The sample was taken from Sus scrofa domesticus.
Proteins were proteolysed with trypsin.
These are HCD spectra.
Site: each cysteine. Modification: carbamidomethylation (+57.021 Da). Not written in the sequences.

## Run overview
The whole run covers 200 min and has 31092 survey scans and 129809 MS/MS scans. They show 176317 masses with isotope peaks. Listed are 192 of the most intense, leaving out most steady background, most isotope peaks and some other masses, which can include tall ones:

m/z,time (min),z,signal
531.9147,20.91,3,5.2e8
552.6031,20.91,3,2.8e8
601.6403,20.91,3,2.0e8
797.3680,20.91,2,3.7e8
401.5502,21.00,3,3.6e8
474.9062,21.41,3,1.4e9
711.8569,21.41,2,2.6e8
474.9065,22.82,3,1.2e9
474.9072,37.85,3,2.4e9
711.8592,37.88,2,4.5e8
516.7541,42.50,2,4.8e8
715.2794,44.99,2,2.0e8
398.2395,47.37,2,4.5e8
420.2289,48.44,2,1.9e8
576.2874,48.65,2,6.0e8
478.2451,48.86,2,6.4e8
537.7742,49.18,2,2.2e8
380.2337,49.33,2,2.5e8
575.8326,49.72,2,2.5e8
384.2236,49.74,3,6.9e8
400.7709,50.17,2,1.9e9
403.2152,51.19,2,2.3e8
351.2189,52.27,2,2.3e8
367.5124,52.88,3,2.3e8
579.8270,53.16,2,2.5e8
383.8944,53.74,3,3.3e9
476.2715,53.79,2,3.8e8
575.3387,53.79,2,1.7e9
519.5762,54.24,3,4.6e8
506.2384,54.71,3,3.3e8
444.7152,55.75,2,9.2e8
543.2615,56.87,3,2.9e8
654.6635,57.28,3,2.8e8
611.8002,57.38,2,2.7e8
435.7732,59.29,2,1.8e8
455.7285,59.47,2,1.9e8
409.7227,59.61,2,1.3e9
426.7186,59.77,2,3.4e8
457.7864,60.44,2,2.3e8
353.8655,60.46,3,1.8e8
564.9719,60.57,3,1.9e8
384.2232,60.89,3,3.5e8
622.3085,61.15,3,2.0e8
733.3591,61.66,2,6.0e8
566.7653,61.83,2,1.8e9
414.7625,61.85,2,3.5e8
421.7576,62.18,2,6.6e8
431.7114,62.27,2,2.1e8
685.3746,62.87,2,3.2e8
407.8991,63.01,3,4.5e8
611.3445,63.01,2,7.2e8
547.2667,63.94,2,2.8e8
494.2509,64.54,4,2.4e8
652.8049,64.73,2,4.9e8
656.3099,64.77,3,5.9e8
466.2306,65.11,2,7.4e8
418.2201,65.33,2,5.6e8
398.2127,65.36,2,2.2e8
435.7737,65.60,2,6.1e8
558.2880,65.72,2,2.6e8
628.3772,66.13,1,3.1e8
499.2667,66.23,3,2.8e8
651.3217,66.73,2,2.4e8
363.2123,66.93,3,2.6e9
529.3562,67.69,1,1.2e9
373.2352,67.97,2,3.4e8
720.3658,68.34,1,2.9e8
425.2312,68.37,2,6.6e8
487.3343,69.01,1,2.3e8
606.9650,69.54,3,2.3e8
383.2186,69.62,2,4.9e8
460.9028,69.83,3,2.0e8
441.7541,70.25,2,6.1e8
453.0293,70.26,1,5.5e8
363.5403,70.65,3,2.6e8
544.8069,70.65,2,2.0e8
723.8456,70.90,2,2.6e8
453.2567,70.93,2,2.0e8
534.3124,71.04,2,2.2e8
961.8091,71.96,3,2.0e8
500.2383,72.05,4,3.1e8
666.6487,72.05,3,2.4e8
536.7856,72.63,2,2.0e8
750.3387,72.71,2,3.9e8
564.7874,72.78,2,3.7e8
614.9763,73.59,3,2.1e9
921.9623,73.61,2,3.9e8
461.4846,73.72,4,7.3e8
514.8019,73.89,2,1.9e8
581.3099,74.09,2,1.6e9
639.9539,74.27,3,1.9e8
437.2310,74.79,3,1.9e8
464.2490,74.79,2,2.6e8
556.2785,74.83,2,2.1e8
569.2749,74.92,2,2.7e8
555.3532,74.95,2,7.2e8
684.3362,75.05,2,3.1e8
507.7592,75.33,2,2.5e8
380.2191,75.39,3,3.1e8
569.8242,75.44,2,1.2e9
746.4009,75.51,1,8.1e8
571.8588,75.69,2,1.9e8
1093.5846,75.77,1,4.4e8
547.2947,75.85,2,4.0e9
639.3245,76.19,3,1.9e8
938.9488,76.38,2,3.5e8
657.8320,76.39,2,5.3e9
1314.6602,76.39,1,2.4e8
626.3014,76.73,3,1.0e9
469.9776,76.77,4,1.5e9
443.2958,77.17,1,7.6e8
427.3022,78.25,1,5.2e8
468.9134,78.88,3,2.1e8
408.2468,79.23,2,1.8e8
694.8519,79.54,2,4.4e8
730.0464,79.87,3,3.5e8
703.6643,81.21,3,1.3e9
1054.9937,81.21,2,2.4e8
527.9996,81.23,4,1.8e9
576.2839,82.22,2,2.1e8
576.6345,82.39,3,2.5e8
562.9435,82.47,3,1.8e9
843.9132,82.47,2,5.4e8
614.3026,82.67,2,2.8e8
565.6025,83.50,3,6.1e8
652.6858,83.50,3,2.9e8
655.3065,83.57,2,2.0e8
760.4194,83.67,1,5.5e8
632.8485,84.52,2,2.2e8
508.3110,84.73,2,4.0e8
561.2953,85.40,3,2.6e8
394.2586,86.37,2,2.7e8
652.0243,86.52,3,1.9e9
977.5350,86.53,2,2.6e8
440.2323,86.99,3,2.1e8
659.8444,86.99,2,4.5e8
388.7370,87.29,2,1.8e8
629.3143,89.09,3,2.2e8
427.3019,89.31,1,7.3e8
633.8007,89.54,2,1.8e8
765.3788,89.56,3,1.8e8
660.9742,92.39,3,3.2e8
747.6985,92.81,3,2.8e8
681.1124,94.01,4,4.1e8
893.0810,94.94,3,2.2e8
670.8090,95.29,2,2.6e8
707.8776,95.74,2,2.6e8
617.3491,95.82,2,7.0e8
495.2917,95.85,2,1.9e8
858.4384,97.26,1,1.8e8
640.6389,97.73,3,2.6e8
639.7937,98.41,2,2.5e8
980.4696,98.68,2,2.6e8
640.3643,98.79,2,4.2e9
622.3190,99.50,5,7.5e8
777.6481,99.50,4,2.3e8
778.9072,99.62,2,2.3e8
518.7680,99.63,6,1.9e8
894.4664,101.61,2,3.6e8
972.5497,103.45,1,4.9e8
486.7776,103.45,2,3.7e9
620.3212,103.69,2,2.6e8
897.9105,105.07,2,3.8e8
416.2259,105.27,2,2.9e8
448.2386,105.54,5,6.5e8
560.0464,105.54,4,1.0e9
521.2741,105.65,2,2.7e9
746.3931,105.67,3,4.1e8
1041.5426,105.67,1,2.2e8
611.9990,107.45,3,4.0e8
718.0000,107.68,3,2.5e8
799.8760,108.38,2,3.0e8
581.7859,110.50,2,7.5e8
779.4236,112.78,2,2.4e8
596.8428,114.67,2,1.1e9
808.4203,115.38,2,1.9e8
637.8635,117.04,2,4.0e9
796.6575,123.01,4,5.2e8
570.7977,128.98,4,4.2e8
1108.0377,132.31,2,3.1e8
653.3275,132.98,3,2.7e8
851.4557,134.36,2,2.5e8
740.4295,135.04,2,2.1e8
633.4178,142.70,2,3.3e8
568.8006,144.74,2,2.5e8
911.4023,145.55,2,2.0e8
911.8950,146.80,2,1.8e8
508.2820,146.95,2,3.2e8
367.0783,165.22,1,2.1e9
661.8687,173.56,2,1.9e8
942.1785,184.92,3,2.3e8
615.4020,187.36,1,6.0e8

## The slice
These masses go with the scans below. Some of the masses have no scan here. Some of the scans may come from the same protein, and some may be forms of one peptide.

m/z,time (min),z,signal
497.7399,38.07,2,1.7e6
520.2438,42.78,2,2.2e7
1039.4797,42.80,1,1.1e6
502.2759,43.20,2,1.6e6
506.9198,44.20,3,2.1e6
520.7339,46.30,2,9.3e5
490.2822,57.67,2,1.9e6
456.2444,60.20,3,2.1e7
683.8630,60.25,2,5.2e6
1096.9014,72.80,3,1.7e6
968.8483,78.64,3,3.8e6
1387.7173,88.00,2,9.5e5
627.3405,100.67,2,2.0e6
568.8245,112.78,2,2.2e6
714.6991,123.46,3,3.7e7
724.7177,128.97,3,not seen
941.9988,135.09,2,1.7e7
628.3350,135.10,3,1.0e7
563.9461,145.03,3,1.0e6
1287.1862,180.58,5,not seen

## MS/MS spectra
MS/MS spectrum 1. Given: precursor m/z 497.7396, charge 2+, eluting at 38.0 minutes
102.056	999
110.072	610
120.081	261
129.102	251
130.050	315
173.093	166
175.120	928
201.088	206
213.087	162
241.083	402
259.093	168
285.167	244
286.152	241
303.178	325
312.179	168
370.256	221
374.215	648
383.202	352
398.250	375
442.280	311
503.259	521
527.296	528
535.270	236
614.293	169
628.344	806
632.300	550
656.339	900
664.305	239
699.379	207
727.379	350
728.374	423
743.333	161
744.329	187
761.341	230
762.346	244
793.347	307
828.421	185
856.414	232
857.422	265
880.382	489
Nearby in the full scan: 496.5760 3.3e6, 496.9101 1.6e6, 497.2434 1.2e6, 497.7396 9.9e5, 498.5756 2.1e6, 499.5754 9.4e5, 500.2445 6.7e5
Best hit: HQPEEAQR (prob. 0.80); or HPQEEAQR (prob. 0.15)
The order of two neighbouring residues is in doubt.
Protein: DnaJ homolog subfamily C member 22 (A0A8D1K8R1), if the peptide is right
Peak labels for the first candidate:
- 102.06: imm E
- 175.12: y1
- 374.22: y3
- 110.07: imm H
- 632.30: y5
- 503.26: y4
- 303.18: y2
- 857.42: y7
- 285.17: y2-H2O
- 286.15: y2-NH3
- 614.29: y5-H2O

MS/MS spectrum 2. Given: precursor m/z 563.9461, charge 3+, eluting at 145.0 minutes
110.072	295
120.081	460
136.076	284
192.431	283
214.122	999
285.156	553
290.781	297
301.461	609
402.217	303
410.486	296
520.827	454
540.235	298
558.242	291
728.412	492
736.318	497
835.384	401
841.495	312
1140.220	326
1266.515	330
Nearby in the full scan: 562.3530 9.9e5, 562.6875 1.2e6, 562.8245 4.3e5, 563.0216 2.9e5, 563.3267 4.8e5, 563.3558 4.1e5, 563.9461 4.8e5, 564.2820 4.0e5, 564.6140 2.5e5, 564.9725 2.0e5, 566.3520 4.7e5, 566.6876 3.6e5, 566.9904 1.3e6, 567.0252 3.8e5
Best hit: ELADEIALVDVMEDK (prob. 0.60)
Protein: L-lactate dehydrogenase A chain (LDHA, P00339), if the peptide is right
Peak labels:
- 736.32: y6
- 835.38: y7
- 540.24: b5-H2O
- 558.24: b5

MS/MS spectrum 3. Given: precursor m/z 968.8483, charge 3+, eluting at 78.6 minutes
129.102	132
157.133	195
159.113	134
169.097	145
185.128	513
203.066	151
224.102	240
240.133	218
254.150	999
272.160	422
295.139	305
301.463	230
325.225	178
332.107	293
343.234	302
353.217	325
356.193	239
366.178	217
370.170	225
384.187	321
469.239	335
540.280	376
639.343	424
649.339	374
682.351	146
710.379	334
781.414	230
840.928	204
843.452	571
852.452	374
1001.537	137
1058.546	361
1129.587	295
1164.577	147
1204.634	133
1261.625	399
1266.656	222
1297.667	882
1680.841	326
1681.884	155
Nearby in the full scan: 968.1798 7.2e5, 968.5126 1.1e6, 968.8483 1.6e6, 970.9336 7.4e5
Best hit: LASVPSGGAVAVAAAPGSAAPAAGSAPAAAEEKK with an M+2 precursor (prob. 0.90)
Protein: Large ribosomal subunit protein P2 (A0A480VEA4)
Peak labels:
- 254.15: b3-H2O
- 1297.67: y14
- 843.45: y8
- 185.13: b2
- 272.16: b3
- 649.34: y14^2
- 1058.55: y11
- 469.24: int. PSGGAV
- 1680.84: y19
- 353.22: b4-H2O
- 384.19: int. PGSAA
- 1129.59: y12
- 370.17: int. PSGGA
- 1266.66: y30^2
- 240.13: int. AAP
- 840.93: y19^2
- 157.13: a2
- 169.10: int. AP
- 1001.54: y10
- 129.10: y1-H2O

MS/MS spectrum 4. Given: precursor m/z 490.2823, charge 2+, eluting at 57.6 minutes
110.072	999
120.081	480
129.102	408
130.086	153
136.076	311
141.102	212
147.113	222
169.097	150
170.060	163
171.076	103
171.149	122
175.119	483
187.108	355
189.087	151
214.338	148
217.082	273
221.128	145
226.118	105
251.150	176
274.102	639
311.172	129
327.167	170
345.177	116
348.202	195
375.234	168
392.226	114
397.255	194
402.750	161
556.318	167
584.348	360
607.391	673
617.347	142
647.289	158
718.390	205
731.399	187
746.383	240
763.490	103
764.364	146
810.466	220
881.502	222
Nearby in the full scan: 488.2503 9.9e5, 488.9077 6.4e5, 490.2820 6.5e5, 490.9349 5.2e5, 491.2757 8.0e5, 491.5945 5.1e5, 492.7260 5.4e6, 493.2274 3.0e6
Best hit: TDGVPIHLK (prob. 0.99)
Protein: Cytochrome c oxidase subunit 7A2 like (A0A8D1LJJ6)
Peak labels:
- 110.07: imm H
- 607.39: y5
- 274.10: b3
- 129.10: y1-H2O
- 217.08: b2
- 147.11: y1
- 348.20: int. PIH
- 397.26: y3
- 130.09: y1-NH3
- 189.09: a2

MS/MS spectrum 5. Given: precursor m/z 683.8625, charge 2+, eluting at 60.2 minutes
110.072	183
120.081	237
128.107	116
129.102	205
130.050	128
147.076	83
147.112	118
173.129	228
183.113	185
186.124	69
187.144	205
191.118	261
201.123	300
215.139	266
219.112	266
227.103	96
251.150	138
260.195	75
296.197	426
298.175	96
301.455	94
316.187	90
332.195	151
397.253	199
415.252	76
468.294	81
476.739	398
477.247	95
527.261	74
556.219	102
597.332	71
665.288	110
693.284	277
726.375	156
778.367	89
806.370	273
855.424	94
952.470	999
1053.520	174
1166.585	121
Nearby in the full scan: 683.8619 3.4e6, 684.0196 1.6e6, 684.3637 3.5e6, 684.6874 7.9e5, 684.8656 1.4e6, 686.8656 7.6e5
Best hit: VTLTPEEEAHLK (prob. 0.99)
Protein: L-lactate dehydrogenase A chain (LDHA, P00339)
Peak labels:
- 952.47: y8
- 296.20: b3-H2O
- 476.74: y8^2
- 201.12: b2
- 693.28: int. PEEEAH
- 215.14: int. TL
- 173.13: a2
- 129.10: y1-H2O
- 187.14: int. TL-CO
- 397.25: y3
- 183.11: b2-H2O
- 110.07: imm H
- 1053.52: y9
- 726.38: y6
- 251.15: int. HL
- 1166.59: y10
- 147.11: y1
- 556.22: int. PEEEA
- 298.18: int. TLT-H2O
- 227.10: int. PE
- 855.42: y7
- 316.19: int. TLT
- 468.29: y4
- 415.25: b4
- 260.20: y2
- 527.26: y9^2
- 597.33: y5

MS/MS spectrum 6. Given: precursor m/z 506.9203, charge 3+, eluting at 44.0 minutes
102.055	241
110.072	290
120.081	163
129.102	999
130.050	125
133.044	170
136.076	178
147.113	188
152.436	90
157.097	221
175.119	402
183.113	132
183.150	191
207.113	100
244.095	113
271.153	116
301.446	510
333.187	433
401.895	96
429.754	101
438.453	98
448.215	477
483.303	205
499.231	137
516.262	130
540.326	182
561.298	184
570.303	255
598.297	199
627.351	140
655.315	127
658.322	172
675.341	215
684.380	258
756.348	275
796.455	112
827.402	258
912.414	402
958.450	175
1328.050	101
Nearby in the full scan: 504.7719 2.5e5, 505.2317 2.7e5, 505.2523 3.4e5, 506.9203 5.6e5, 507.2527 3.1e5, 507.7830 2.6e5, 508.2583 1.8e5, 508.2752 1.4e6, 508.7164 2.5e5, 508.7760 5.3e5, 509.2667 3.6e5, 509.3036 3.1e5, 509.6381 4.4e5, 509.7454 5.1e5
Best hit: NRVIGSGCNLDSAR (prob. 0.99)
Protein: L-lactate dehydrogenase A chain (LDHA, P00339)
Peak labels:
- 448.22: y4
- 333.19: y3
- 175.12: y1
- 684.38: b7
- 675.34: y6
- 483.30: b4
- 561.30: y5
- 540.33: b5
- 958.45: b9
- 658.32: y6-NH3
- 133.04: imm C(cam)
- 627.35: b6
- 271.15: b2

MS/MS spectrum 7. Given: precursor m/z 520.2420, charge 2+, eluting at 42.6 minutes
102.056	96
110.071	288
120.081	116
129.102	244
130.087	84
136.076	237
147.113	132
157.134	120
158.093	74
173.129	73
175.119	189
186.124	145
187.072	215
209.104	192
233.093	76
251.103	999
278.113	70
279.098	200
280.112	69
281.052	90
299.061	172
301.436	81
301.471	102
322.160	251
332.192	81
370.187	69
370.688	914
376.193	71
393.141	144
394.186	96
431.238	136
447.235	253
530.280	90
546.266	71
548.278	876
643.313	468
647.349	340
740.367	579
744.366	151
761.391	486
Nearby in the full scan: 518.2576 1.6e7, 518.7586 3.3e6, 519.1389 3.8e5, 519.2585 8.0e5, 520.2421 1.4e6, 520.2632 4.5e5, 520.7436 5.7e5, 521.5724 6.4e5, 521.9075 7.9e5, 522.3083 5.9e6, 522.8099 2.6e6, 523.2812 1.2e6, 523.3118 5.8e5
Best hit: DYNVTANSR (prob. 0.99)
Protein: L-lactate dehydrogenase A chain (LDHA, P00339)
Peak labels:
- 251.10: a2
- 548.28: y5
- 761.39: y7
- 647.35: y6
- 447.24: y4
- 136.08: imm Y
- 279.10: b2
- 175.12: y1
- 744.37: y7-NH3
- 393.14: b3
- 158.09: y1-NH3
- 376.19: y3
- 278.11: int. YN
Likely co-fragmented peptide: EGIPPDQQR (2+, m/z 520.26): b2 187.07, y3 431.24, y4 546.27, y5 643.31, y6 740.37

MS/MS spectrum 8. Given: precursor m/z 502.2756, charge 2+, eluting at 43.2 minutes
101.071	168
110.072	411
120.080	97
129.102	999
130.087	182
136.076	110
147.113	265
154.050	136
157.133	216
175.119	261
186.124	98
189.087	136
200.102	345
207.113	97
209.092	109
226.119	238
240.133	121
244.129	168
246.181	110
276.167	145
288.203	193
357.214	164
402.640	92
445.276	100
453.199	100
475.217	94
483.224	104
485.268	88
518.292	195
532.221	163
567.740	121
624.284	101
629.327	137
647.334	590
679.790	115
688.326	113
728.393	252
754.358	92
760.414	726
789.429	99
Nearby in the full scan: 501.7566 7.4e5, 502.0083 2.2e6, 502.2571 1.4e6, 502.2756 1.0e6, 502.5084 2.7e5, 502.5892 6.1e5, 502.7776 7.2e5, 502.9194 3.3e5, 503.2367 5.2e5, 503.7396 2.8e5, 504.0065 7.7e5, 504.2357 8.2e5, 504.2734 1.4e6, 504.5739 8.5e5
Best hit: DKIETELR (prob. 0.85)
Peak labels:
- 760.41: y6
- 647.33: y5
- 175.12: y1
- 226.12: b2-H2O
- 518.29: y4
- 288.20: y2
- 244.13: b2
- 357.21: b3
- 629.33: y5-H2O

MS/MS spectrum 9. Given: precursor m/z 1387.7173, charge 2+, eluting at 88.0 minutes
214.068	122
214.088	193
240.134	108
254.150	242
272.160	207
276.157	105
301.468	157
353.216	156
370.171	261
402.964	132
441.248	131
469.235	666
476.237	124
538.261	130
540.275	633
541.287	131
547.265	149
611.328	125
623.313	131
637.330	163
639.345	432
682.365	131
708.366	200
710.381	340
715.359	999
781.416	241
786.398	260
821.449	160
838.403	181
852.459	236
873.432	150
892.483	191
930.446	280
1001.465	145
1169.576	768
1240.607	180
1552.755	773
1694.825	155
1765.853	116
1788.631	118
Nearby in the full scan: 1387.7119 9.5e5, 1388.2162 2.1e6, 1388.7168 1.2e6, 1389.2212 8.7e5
Best hit: LASVPSGGAVAVAAAPGSAAPAAGSAPAAAEEK (prob. 0.90)
Protein: Large ribosomal subunit protein P2 (A0A480VEA4)
Peak labels:
- 715.36: y7
- 1552.76: y18
- 1169.58: y13
- 469.24: int. PSGGAV
- 930.45: y10
- 370.17: int. PSGGA
- 786.40: y8
- 254.15: b3-H2O
- 272.16: b3
- 892.48: b11-H2O
- 1240.61: y14
- 821.45: b10-H2O
- 353.22: b4-H2O
- 1694.83: y20
- 873.43: y9
- 547.27: y5
- 476.24: y4
- 1765.85: y21
- 240.13: int. AAP
- 276.16: y2

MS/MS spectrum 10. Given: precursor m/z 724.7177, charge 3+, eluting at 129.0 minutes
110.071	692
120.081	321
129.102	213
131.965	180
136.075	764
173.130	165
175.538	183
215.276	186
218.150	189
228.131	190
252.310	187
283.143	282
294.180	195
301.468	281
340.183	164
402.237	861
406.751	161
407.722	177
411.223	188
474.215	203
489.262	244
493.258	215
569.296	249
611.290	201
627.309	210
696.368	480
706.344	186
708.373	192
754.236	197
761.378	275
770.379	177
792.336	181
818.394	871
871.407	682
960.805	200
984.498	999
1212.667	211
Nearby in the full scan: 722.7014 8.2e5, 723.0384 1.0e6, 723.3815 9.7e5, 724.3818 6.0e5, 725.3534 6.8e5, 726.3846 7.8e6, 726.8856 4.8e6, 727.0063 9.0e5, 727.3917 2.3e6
Best hit: MRYVASYLLAALGGNTSPSAK with an M+2 precursor (prob. 0.90)
Protein: Large ribosomal subunit protein P2 (A0A480VEA4)
Peak labels:
- 984.50: b8
- 818.39: y9
- 402.24: y4
- 136.08: imm Y
- 871.41: b7
- 696.37: b13-H2O^2
- 761.38: y8
- 489.26: y5
- 493.26: y11-NH3^2
- 129.10: y1-H2O
- 218.15: y2

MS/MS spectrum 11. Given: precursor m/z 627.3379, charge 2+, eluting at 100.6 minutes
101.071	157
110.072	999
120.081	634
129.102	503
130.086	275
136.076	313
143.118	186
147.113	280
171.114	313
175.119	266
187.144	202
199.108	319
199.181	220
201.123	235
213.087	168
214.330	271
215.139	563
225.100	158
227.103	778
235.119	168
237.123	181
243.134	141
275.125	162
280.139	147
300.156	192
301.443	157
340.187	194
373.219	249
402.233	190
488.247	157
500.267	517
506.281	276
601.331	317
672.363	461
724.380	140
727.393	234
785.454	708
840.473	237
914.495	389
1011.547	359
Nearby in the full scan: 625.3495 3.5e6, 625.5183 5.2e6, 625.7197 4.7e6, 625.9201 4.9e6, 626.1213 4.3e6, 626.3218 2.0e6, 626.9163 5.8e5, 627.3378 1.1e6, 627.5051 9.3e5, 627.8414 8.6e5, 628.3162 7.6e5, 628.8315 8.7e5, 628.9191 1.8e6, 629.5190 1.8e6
Best hit: ELPELALDTPR (prob. 0.99)
Protein: Programmed cell death protein 4 (PDCD4, A0A8D1AM09)
Peak labels:
- 785.45: y7
- 215.14: a2
- 672.36: y6
- 914.50: y8
- 1011.55: y9
- 601.33: y5
- 506.28: y9^2
- 175.12: y1
- 373.22: y3
- 340.19: b3
- 300.16: int. ALD
- 488.25: y4
- 243.13: b2

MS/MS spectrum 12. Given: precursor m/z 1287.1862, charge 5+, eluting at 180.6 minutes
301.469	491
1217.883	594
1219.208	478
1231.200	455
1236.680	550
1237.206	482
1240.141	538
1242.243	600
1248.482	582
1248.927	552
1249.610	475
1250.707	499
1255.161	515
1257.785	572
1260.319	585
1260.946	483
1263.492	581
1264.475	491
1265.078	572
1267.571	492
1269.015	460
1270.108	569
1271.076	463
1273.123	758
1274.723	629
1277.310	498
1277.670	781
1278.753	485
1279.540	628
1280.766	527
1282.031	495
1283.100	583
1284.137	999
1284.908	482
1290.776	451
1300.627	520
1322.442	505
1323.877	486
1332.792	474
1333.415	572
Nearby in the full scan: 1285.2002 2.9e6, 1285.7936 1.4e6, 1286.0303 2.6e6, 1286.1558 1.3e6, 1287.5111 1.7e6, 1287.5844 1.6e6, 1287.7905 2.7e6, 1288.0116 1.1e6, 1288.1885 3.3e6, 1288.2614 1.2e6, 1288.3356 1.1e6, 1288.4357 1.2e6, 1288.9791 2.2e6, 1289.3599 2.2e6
Best hit: no peptide assigned

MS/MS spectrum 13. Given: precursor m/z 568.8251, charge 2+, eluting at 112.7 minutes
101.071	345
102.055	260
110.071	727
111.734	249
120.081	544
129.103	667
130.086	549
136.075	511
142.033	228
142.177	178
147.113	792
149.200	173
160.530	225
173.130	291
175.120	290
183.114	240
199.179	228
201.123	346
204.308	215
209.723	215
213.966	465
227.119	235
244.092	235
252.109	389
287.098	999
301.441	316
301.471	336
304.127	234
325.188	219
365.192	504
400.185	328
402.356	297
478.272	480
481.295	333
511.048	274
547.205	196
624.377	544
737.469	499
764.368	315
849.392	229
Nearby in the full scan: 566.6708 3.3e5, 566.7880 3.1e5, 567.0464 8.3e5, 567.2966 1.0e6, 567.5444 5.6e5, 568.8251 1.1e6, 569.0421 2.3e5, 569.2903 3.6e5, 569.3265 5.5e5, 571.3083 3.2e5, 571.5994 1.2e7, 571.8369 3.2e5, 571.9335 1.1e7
Best hit: [+43.0058]-DQLIHNLLK (prob. 0.80)
Protein: L-lactate dehydrogenase A chain (LDHA, P00339), if the peptide is right
Peak labels:
- 287.10: b2
- 147.11: y1
- 110.07: imm H
- 129.10: y1-H2O
- 130.09: y1-NH3
- 624.38: y5
- 365.19: int. IHN
- 737.47: y6
- 101.07: imm Q
- 481.30: y8-NH3^2
- 400.19: b3
- 764.37: b6

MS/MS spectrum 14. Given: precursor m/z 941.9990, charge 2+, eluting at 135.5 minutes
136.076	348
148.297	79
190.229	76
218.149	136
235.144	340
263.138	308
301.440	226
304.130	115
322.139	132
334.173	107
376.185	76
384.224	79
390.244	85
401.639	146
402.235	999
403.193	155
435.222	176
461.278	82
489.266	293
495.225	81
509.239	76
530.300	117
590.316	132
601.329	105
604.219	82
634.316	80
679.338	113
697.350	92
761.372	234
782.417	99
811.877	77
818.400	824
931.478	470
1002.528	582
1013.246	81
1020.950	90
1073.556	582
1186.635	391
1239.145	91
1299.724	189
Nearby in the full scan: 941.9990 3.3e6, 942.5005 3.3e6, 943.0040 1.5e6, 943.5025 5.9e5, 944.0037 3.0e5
Best hit: YVASYLLAALGGNTSPSAK (prob. 0.99)
Protein: Large ribosomal subunit protein P2 (A0A480VEA4)
Peak labels:
- 402.24: y4
- 818.40: y9
- 1002.53: y11
- 1073.56: y12
- 931.48: y10
- 1186.64: y13
- 136.08: imm Y
- 235.14: a2
- 263.14: b2
- 489.27: y5
- 761.37: y8
- 1299.72: y14
- 435.22: int. ASYL
- 403.19: b4-H2O
- 218.15: y2
- 322.14: int. ASY
- 590.32: y6
- 304.13: int. ASY-H2O
- 679.34: b6-H2O
- 334.17: b3
- 697.35: b6
- 384.22: y4-H2O

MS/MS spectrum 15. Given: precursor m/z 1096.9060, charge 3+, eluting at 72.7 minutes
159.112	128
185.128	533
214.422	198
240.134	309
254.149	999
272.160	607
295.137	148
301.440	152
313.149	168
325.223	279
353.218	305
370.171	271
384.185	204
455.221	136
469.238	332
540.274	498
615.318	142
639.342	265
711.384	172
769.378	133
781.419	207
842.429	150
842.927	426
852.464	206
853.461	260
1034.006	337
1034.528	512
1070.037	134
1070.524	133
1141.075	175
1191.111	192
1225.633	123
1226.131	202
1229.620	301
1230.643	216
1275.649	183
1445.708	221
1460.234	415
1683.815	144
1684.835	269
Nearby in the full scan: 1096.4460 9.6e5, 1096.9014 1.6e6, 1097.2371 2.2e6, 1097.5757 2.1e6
Best hit: LASVPSGGAVAVAAAPGSAAPAAGSAPAAAEEKKEEK (prob. 0.60)
Protein: Large ribosomal subunit protein P2 (A0A480VEA4), if the peptide is right
Peak labels:
- 254.15: b3-H2O
- 272.16: b3
- 185.13: b2
- 1034.01: y22^2
- 469.24: int. PSGGAV
- 240.13: int. AAP
- 353.22: b4-H2O
- 1229.62: y11
- 370.17: int. PSGGA
- 384.19: int. PGSAA
- 1226.13: y27^2 M+1
- 313.15: int. APGS
- 842.43: y17^2
- 615.32: y11^2
- 455.22: int. PAAGSA
- 1225.63: y27^2

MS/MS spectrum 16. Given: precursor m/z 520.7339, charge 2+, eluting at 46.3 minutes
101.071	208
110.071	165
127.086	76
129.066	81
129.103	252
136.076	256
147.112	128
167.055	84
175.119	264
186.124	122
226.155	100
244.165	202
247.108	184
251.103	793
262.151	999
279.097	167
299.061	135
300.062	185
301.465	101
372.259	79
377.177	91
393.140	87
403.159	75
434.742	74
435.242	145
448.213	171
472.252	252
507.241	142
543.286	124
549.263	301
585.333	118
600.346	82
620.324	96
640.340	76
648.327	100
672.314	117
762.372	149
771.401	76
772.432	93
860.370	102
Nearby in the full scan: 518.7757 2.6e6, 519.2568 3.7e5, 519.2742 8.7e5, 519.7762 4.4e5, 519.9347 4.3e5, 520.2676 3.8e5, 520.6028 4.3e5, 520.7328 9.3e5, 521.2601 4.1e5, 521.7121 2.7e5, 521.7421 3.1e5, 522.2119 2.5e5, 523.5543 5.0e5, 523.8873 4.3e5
Relative to scan 7, this peptide measures about 0.98 Da heavier. Recurring here: scan 7's b2, b3 and y1. Shifted by that mass: scan 7's y3 to 377.18, y4 to 448.21, y5 to 549.26, y6 to 648.33, y7 to 762.37.
Best hit: DYNVTAN[+0.9840]SR (prob. 0.99)
Protein: L-lactate dehydrogenase A chain (LDHA, P00339)
Peak labels:
- 262.15: y2
- 251.10: a2
- 549.26: y5
- 175.12: y1
- 136.08: imm Y
- 448.21: y4
- 279.10: b2
- 762.37: y7
- 648.33: y6
- 377.18: y3
- 393.14: b3

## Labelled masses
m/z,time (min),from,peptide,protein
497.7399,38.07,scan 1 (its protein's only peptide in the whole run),HQPEEAQR (uncertain),"DnaJ homolog subfamily C member 22 (A0A8D1K8R1), if the peptide is right (rests on one peptide)"
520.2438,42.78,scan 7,DYNVTANSR,LDHA
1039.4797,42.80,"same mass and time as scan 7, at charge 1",DYNVTANSR,LDHA
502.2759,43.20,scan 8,DKIETELR,-
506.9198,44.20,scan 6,NRVIGSGCNLDSAR,LDHA
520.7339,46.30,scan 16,DYNVTAN[+0.9840]SR,LDHA
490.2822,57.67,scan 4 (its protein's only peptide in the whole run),TDGVPIHLK,Cytochrome c oxidase subunit 7A2 like (A0A8D1LJJ6) (rests on one peptide)
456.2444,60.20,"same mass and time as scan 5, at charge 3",VTLTPEEEAHLK,LDHA
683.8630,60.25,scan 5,VTLTPEEEAHLK,LDHA
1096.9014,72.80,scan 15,LASVPSGGAVAVAAAPGSAAPAAGSAPAAAEEKKEEK (uncertain),"Large ribosomal subunit protein P2 (A0A480VEA4), if the peptide is right"
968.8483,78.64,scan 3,LASVPSGGAVAVAAAPGSAAPAAGSAPAAAEEKK with an M+2 precursor,Large ribosomal subunit protein P2 (A0A480VEA4)
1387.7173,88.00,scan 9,LASVPSGGAVAVAAAPGSAAPAAGSAPAAAEEK,Large ribosomal subunit protein P2 (A0A480VEA4)
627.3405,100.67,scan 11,ELPELALDTPR,PDCD4
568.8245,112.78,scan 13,[+43.0058]-DQLIHNLLK (uncertain),"LDHA, if the peptide is right"
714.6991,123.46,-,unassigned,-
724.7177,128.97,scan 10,MRYVASYLLAALGGNTSPSAK with an M+2 precursor,Large ribosomal subunit protein P2 (A0A480VEA4)
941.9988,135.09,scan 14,YVASYLLAALGGNTSPSAK,Large ribosomal subunit protein P2 (A0A480VEA4)
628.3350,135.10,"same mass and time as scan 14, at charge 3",YVASYLLAALGGNTSPSAK,Large ribosomal subunit protein P2 (A0A480VEA4)
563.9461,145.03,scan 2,ELADEIALVDVMEDK (uncertain),"LDHA, if the peptide is right"
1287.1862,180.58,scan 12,unassigned,-

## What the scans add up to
- Scans 3, 9, 10 and 14: 4 peptides of Large ribosomal subunit protein P2 (A0A480VEA4). These scans cover residues 80-100 and 141-174 of its 194 residues. Scan 15 may belong here too.
- Scans 5, 6, 7 and 16: 3 peptides of L-lactate dehydrogenase A chain (LDHA, P00339). These scans cover residues 82-90, 156-169 and 306-317 of its 332 residues. Scans 2 and 13 may belong here too.